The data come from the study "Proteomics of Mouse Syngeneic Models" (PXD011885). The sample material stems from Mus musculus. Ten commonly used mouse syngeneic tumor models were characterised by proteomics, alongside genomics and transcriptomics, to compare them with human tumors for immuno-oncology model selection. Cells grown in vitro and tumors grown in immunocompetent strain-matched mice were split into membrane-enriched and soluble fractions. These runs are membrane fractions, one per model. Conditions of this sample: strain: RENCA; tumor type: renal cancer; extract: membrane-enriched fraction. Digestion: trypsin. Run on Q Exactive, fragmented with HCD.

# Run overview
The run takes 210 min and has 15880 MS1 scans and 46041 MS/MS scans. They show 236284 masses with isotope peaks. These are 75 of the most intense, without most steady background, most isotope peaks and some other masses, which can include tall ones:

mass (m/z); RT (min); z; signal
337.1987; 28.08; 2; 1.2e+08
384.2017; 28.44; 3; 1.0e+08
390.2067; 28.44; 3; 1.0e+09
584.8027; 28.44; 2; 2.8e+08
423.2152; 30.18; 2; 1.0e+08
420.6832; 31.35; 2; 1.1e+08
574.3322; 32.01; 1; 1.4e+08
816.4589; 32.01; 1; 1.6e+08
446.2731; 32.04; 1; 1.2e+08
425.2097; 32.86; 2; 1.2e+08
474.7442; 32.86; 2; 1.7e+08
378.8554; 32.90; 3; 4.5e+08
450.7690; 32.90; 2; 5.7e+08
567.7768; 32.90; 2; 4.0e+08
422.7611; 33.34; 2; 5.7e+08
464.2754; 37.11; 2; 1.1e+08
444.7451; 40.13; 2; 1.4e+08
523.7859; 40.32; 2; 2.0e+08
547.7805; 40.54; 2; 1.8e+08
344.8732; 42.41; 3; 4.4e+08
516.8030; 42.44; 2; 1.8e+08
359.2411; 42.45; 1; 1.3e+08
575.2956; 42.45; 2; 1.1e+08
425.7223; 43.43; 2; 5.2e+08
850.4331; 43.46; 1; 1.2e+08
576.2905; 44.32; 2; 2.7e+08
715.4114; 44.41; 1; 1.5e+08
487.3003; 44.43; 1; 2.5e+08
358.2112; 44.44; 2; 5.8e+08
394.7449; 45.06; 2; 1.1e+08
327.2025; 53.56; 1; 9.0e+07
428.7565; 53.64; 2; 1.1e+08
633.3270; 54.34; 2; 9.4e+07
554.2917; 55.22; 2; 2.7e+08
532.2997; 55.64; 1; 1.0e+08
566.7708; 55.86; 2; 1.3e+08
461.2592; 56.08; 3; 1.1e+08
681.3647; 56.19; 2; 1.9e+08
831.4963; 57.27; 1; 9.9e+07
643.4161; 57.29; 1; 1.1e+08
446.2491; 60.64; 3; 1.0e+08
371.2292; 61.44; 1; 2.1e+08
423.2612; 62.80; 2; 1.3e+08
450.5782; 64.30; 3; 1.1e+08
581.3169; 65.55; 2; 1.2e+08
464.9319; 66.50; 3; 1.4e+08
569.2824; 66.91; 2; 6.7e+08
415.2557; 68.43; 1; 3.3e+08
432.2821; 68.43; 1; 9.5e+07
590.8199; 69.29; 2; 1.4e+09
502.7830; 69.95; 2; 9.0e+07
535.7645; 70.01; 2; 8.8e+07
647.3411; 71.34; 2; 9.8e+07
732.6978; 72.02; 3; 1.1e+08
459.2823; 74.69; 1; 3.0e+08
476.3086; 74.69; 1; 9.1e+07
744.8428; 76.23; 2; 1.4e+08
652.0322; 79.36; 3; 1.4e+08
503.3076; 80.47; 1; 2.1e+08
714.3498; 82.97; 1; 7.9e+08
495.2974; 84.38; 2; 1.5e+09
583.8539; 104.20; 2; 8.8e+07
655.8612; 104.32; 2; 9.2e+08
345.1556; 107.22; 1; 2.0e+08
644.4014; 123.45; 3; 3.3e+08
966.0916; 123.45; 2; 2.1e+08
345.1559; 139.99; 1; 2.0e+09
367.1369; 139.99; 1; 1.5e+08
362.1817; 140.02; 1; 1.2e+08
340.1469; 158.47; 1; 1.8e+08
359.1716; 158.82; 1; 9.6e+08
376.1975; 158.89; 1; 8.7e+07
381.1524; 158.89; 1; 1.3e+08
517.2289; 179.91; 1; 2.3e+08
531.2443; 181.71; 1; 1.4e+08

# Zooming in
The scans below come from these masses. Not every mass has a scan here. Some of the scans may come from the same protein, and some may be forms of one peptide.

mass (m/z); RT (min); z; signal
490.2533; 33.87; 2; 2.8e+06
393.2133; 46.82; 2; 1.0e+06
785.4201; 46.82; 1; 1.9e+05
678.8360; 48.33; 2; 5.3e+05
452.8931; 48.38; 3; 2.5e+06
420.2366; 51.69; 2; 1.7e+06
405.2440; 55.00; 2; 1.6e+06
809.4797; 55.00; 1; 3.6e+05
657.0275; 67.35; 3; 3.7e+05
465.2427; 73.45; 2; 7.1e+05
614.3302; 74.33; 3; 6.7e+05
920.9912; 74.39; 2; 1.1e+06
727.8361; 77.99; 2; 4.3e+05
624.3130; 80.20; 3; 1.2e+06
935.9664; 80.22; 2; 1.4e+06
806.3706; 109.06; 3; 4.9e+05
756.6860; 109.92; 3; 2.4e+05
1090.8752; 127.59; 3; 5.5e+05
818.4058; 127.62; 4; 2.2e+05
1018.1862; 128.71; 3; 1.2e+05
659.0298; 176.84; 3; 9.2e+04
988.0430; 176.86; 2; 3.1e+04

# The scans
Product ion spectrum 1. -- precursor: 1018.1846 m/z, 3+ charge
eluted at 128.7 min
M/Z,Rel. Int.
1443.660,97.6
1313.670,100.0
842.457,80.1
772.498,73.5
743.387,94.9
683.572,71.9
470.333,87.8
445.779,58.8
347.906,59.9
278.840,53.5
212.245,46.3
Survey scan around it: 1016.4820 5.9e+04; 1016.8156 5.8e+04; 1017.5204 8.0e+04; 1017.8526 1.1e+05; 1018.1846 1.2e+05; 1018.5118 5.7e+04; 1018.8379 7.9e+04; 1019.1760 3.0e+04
Hits: {"KDGDTLIVVNNPDLLMYC(cam)DQEFPILK picked at isotope +2": "low, 55%"}
From: GPI alpha-1,4-mannosyltransferase I, stabilizing subunit (Pigx, Q99LV7), if the peptide is right
Ion assignments: 470.33 = y4, 743.39 = b7, 842.46 = b8, 1443.66 = y11

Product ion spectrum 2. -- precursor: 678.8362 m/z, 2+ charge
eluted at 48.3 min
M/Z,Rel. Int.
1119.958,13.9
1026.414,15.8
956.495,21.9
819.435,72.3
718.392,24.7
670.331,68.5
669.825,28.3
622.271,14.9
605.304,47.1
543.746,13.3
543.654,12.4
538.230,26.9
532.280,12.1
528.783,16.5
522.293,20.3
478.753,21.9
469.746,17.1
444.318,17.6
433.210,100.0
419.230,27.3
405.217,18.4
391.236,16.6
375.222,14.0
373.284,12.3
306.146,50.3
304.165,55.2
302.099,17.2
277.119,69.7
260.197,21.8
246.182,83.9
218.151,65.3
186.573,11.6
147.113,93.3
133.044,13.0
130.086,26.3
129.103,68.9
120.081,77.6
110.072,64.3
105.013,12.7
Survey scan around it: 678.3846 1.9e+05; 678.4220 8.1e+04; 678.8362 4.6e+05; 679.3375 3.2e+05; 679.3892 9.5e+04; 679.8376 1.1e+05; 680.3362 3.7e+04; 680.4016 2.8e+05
Hits: {"EGDVHTLGC(cam)GIAK": "very high, 99%"}
From: Integrin alpha-V (Itgav, P43406)
Ion assignments: 110.07 = immonium H, 129.10 = y1-H2O, 130.09 = y1-NH3, 133.04 = immonium C(cam), 147.11 = y1, 218.15 = y2, 302.10 = b3, 469.75 = y9-H2O 2+, 478.75 = y9 2+, 538.23 = b5, 605.30 = y6, 669.83 = prec-H2O 2+, 670.33 = prec-NH3 2+, 718.39 = y7, 819.44 = y8, 956.50 = y9, 1026.41 = b10

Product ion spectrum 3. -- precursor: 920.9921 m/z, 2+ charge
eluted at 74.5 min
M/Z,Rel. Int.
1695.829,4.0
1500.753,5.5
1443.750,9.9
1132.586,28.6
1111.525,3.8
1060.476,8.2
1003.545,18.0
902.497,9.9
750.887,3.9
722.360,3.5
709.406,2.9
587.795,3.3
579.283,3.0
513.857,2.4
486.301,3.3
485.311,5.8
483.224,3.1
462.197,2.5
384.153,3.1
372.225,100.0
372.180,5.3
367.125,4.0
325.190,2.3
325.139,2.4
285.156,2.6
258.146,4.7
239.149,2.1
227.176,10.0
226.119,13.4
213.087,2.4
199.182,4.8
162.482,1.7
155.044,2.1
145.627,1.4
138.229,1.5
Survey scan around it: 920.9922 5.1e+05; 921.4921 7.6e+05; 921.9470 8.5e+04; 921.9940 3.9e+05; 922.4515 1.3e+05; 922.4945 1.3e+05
Hits: {"LLNGPDVETGTSTAIPQK": "high, 90%"}
From: Putative divalent cation/proton antiporter TMEM165 (Tmem165, P52875)
Ion assignments: 199.18 = a2, 213.09 = int PD, 226.12 = int PQ, 227.18 = b2, 258.15 = y2-NH3, 285.16 = int LNG, 372.23 = y3, 384.15 = int NGPD, 485.31 = y4, 750.89 = y15 2+, 902.50 = y9, 1003.55 = y10, 1132.59 = y11, 1443.75 = y14, 1500.75 = y15

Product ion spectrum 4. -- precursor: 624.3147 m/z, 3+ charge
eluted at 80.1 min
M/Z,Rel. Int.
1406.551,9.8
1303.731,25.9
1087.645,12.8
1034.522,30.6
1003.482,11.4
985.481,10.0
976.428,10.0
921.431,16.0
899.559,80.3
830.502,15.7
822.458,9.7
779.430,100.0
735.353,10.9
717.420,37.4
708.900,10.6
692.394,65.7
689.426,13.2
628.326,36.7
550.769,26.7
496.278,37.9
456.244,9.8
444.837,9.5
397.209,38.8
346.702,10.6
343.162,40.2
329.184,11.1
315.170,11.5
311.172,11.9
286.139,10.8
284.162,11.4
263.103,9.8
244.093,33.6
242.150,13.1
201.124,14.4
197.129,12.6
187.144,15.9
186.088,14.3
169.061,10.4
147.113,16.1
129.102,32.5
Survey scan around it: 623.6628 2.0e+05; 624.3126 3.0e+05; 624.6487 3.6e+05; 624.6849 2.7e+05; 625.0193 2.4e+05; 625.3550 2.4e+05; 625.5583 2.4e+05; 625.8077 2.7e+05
Hits: {"IQSSNSFDNVSPVVSYK": "high, 90%"}
From: Integrin alpha-V (Itgav, P43406)
Ion assignments: 129.10 = y1-H2O, 147.11 = y1, 242.15 = b2, 284.16 = int VSP, 311.17 = b3-H2O, 329.18 = b3, 346.70 = y6 2+, 397.21 = y3, 496.28 = y4, 692.39 = y6, 779.43 = y7

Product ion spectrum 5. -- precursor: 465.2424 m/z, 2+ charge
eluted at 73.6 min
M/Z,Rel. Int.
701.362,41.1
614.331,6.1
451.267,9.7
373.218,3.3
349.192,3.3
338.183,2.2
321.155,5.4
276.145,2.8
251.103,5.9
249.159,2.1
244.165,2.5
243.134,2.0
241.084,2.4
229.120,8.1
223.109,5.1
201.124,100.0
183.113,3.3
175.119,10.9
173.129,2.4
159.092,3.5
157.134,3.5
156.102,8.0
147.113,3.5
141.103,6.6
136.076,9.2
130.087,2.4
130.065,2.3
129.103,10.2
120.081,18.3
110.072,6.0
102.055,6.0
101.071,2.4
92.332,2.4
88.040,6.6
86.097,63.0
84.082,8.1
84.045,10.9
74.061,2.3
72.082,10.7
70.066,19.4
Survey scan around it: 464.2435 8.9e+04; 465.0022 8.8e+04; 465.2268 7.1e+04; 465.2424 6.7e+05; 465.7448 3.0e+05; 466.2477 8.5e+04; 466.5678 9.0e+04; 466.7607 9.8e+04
Hits: {"DISYLYR": "very high, 98%"}
From: Folate receptor alpha (Folr1, P35846)
Ion assignments: 86.10 = immonium L/I, 88.04 = a1, 136.08 = immonium Y, 175.12 = y1, 201.12 = a2, 223.11 = int SY-CO, 229.12 = b2, 251.10 = int SY, 321.16 = y2-NH3, 338.18 = y2, 451.27 = y3, 614.33 = y4, 701.36 = y5

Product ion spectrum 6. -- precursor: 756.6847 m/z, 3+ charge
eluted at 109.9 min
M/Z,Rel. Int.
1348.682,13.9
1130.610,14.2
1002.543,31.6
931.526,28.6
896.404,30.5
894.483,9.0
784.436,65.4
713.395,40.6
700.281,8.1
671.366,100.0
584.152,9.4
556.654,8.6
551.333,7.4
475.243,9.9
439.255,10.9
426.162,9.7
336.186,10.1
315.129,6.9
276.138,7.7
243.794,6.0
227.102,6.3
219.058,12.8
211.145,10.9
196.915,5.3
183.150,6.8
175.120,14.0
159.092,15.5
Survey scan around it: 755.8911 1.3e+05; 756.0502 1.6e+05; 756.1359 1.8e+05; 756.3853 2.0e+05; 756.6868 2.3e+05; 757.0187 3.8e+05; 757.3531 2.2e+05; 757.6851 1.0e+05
Hits: {"QDAQC(cam)IDC(cam)FQAFLPVHYR": "high, 90%"}
From: GPI alpha-1,4-mannosyltransferase I, stabilizing subunit (Pigx, Q99LV7)
Ion assignments: 175.12 = y1, 183.15 = int LP-CO, 211.15 = int LP, 276.14 = int FQ, 315.13 = b3, 336.19 = y5 2+, 426.16 = b4-NH3, 475.24 = y3, 671.37 = y5, 784.44 = y6, 931.53 = y7, 1002.54 = y8, 1130.61 = y9

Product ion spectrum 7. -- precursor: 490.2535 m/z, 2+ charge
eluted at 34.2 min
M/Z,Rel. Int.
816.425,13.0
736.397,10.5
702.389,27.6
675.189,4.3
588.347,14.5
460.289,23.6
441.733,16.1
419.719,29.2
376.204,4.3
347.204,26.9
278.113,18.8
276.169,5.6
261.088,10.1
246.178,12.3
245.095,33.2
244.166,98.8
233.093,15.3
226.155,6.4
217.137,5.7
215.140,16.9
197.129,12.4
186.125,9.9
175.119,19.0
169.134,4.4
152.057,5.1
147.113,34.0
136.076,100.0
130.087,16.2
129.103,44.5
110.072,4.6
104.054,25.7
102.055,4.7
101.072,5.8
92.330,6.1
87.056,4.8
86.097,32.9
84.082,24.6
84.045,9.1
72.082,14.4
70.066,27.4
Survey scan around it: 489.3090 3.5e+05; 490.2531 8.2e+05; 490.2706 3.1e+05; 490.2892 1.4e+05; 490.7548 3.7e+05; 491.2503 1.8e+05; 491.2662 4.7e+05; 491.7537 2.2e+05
Hits: {"YNNQLATR": "very high, 99%"}
From: Integrin alpha-V (Itgav, P43406)
Ion assignments: 84.05 = immonium Q-NH3, 86.10 = immonium L/I, 87.06 = immonium N, 101.07 = immonium Q, 136.08 = immonium Y, 175.12 = y1, 261.09 = b2-NH3, 276.17 = y2, 278.11 = b2, 347.20 = y3, 460.29 = y4, 588.35 = y5, 702.39 = y6, 816.43 = y7

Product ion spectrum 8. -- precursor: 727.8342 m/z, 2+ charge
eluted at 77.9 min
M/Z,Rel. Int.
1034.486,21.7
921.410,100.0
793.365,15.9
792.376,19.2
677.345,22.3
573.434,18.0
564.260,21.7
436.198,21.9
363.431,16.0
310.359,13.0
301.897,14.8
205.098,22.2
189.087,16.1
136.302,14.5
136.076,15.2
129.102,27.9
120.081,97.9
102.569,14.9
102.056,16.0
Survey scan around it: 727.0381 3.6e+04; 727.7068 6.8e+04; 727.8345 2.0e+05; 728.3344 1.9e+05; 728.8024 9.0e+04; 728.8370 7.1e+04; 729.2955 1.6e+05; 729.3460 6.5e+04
Hits: {"FGESIEDLQTC(cam)R": "very high, 99%"}
From: GPI alpha-1,4-mannosyltransferase I, stabilizing subunit (Pigx, Q99LV7)
Ion assignments: 102.06 = immonium E, 120.08 = immonium F, 205.10 = b2, 436.20 = y3, 564.26 = y4, 677.35 = y5, 792.38 = y6, 921.41 = y7, 1034.49 = y8

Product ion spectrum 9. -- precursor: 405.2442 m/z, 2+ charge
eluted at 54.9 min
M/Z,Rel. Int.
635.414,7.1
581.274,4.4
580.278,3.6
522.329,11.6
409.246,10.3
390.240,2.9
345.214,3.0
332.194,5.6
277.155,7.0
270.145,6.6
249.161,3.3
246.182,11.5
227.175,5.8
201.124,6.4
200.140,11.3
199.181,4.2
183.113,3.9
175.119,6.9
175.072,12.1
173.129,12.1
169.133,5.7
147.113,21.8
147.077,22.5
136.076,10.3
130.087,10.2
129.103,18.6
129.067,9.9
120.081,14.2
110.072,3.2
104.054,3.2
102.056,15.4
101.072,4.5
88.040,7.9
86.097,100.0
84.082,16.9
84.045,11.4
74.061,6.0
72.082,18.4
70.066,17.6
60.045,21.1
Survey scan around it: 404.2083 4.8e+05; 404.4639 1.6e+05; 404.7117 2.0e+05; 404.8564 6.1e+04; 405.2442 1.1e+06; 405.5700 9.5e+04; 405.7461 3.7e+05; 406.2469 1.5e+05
Hits: {"SSILYVK": "very high, 99%"}
From: a variant or close relative of Integrin alpha-V (Itgav, P43406)
Ion assignments: 60.05 = a1, 72.08 = immonium V, 84.08 = immonium K-NH3, 86.10 = immonium L/I, 129.10 = y1-H2O, 130.09 = y1-NH3, 136.08 = immonium Y, 147.08 = a2, 147.11 = y1, 173.13 = int SI-CO, 175.07 = b2, 183.11 = int SI-H2O, 199.18 = int IL-CO, 201.12 = int SI, 227.18 = int IL, 246.18 = y2, 249.16 = int LY-CO, 270.15 = b3-H2O, 277.16 = int LY, 390.24 = int ILY, 409.25 = y3, 522.33 = y4, 635.41 = y5

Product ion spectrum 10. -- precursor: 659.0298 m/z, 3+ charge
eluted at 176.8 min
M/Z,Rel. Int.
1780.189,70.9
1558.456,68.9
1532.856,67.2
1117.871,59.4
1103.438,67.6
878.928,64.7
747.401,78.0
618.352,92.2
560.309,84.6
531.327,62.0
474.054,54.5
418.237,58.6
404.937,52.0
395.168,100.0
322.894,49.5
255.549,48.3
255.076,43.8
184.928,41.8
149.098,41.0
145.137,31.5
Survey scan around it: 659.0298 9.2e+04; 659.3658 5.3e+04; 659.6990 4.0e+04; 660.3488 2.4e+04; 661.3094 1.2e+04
Hits: {"EALVFVLIDEVESLTAAR": "high, 90%"}
From: Pachytene checkpoint protein 2 homolog (Trip13, Q3UA06)
Ion assignments: 418.24 = y4, 531.33 = y5, 560.31 = b5, 618.35 = y6, 747.40 = y7

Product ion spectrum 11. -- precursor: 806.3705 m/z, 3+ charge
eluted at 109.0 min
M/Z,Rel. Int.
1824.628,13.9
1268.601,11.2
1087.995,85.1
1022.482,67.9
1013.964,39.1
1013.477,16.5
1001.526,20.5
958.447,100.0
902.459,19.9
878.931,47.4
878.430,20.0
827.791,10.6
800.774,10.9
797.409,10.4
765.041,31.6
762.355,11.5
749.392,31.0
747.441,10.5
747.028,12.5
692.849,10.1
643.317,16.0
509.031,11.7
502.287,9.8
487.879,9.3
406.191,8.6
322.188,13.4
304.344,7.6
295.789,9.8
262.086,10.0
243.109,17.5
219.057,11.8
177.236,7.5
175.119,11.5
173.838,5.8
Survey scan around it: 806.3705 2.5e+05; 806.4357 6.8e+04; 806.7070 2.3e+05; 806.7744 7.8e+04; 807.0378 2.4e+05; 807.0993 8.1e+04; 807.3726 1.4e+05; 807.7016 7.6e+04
Hits: {"GGQMQC(cam)EELVAYLRDESEFR": "high, 90%"}
From: Integrin alpha-V (Itgav, P43406)
Ion assignments: 175.12 = y1, 243.11 = b3, 322.19 = y2, 643.32 = y10 2+, 692.85 = y11 2+, 749.39 = y12 2+, 878.43 = y14 2+, 958.45 = y15 2+, 1013.48 = y16-H2O 2+, 1013.96 = y16-NH3 2+, 1022.48 = y16 2+, 1088.00 = y17 2+, 1268.60 = y10-NH3

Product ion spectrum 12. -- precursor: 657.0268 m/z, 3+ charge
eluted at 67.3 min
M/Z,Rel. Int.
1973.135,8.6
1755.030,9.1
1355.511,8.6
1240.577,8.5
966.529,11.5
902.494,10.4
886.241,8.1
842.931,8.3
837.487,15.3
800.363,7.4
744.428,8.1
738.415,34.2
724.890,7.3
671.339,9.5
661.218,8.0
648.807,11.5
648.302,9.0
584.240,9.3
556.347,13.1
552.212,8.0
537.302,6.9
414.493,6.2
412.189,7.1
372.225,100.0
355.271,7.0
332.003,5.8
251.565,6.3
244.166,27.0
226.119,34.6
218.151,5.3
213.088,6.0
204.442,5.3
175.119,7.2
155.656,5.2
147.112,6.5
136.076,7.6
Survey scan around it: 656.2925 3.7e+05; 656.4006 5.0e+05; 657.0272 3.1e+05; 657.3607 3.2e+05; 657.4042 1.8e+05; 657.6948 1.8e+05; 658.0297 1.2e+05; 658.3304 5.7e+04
Against scan 3, this peptide measures about 128.09 Da heavier. Recurring here: that scan's y3 and y9. Moved by the same mass: that scan's b2 to 355.27 (b3 here).
Hits: {"KLLNGPDVETGTSTAIPQK": "very high, 99%"}
From: Putative divalent cation/proton antiporter TMEM165 (Tmem165, P52875)
Ion assignments: 147.11 = y1, 213.09 = int PD, 226.12 = int PQ, 355.27 = b3, 372.23 = y3, 556.35 = y5, 738.42 = b7, 744.43 = y7, 837.49 = b8, 902.49 = y9, 966.53 = b9

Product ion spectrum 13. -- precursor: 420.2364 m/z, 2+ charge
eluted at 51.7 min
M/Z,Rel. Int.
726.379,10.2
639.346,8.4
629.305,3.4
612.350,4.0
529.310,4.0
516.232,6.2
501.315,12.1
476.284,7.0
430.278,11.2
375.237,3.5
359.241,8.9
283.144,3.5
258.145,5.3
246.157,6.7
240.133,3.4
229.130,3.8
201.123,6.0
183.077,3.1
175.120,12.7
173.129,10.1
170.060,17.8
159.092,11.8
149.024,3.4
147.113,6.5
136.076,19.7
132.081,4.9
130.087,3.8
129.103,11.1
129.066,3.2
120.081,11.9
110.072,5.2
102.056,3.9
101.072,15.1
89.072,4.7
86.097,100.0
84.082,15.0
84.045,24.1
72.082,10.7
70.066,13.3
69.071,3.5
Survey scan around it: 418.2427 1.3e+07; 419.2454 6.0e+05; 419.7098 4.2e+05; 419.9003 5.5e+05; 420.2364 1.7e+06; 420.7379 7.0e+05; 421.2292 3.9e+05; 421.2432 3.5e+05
Hits: {"ISYTISR": "very high, 98%"}
From: Cadherin-3 (Cdh3, P10287) (or a close relative)
Ion assignments: 86.10 = immonium L/I, 136.08 = immonium Y, 173.13 = a2, 175.12 = y1, 201.12 = b2, 375.24 = y3, 476.28 = y4, 639.35 = y5, 726.38 = y6

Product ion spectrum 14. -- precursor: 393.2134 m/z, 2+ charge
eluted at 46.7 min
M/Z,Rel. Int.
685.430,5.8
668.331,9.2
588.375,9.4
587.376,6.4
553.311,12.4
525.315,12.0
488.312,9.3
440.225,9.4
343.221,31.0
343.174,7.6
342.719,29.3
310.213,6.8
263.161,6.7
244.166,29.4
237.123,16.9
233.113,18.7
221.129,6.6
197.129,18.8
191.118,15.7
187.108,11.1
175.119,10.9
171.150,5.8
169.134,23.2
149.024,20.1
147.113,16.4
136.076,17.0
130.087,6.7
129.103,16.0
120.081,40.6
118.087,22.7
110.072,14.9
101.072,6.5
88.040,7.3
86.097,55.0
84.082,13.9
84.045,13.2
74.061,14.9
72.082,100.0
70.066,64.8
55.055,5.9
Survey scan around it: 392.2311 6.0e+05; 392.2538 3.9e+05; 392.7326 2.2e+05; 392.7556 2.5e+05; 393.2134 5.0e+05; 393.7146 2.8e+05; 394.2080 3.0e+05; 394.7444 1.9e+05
Hits: {"GREPIDV": "high, 95%"}
From: Ragulator complex protein LAMTOR4 (Lamtor4, Q8CF66)
Ion assignments: 70.07 = immonium P, 72.08 = immonium V, 84.05 = immonium E-H2O, 86.10 = immonium L/I, 88.04 = immonium D, 118.09 = y1, 233.11 = y2, 343.17 = b3, 440.23 = b4, 525.32 = a5, 553.31 = b5, 668.33 = b6

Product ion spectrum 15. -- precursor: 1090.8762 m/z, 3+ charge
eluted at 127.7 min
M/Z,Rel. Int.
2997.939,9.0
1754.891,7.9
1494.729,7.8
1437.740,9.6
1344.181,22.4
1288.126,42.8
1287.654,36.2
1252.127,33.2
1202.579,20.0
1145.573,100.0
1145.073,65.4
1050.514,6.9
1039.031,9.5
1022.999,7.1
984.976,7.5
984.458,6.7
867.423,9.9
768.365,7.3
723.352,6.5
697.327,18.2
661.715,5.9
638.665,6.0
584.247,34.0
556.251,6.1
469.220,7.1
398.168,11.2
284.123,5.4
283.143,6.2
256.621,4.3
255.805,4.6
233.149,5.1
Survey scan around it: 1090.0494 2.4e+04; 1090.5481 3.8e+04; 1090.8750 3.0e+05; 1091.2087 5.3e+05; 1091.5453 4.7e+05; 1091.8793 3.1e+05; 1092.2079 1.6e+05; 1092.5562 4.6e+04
Hits: {"DPANWLAVDPDSGQITAAGILDREDEQFVK": "high, 90%"}
From: Cadherin-3 (Cdh3, P10287)
Ion assignments: 283.14 = int PAN, 284.12 = b3, 398.17 = b4, 469.22 = int PANW, 556.25 = a5, 584.25 = b5, 697.33 = b6, 768.37 = b7, 867.42 = b8, 1039.03 = y19 2+, 1050.51 = y8, 1145.07 = y21 2+, 1145.57 = y21 2+ isotope, 1202.58 = y22 2+, 1252.13 = y23 2+, 1287.65 = y24 2+, 1344.18 = y25 2+

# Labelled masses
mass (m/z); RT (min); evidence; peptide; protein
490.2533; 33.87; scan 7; YNNQLATR; Itgav
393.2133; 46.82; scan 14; GREPIDV; Lamtor4
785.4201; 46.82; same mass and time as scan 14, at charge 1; GREPIDV; Lamtor4
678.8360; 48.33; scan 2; EGDVHTLGC(cam)GIAK; Itgav
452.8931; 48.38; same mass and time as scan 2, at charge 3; EGDVHTLGC(cam)GIAK; Itgav
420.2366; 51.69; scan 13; ISYTISR; Cdh3 (or a close relative)
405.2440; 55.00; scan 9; SSILYVK; a variant or close relative of Itgav
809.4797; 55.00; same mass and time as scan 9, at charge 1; SSILYVK; a variant or close relative of Itgav
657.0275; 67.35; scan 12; KLLNGPDVETGTSTAIPQK; Tmem165
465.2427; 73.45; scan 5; DISYLYR; Folr1
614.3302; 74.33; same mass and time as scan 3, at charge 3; LLNGPDVETGTSTAIPQK; Tmem165
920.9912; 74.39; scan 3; LLNGPDVETGTSTAIPQK; Tmem165
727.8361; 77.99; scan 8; FGESIEDLQTC(cam)R; Pigx
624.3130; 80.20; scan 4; IQSSNSFDNVSPVVSYK; Itgav
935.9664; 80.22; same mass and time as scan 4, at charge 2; IQSSNSFDNVSPVVSYK; Itgav
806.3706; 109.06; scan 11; GGQMQC(cam)EELVAYLRDESEFR; Itgav
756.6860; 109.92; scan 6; QDAQC(cam)IDC(cam)FQAFLPVHYR; Pigx
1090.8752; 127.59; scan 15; DPANWLAVDPDSGQITAAGILDREDEQFVK; Cdh3
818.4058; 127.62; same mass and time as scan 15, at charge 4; DPANWLAVDPDSGQITAAGILDREDEQFVK; Cdh3
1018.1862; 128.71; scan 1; KDGDTLIVVNNPDLLMYC(cam)DQEFPILK picked at isotope +2 (uncertain); Pigx, if the peptide is right
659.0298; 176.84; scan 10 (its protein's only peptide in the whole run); EALVFVLIDEVESLTAAR; Trip13 (rests on one peptide)
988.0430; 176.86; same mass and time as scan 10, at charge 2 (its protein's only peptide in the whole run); EALVFVLIDEVESLTAAR; Trip13 (rests on one peptide)

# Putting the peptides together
- Scans 2, 4, 7, 9 and 11: 5 peptides of Integrin alpha-V (Itgav, P43406) or of its close relatives.
- Scans 3 and 12: 2 peptides of Putative divalent cation/proton antiporter TMEM165 (Tmem165, P52875). These scans cover residues 208-226 of its 323 residues.
- Scans 6 and 8: 2 peptides of GPI alpha-1,4-mannosyltransferase I, stabilizing subunit (Pigx, Q99LV7). These scans cover residues 63-74 and 130-147 of its 254 residues. Scan 1 may belong here too.
- Scans 13 and 15: 2 peptides of Cadherin-3 (Cdh3, P10287). These scans cover residues 466-502 of its 822 residues. 1 of the peptides could also come from a close relative.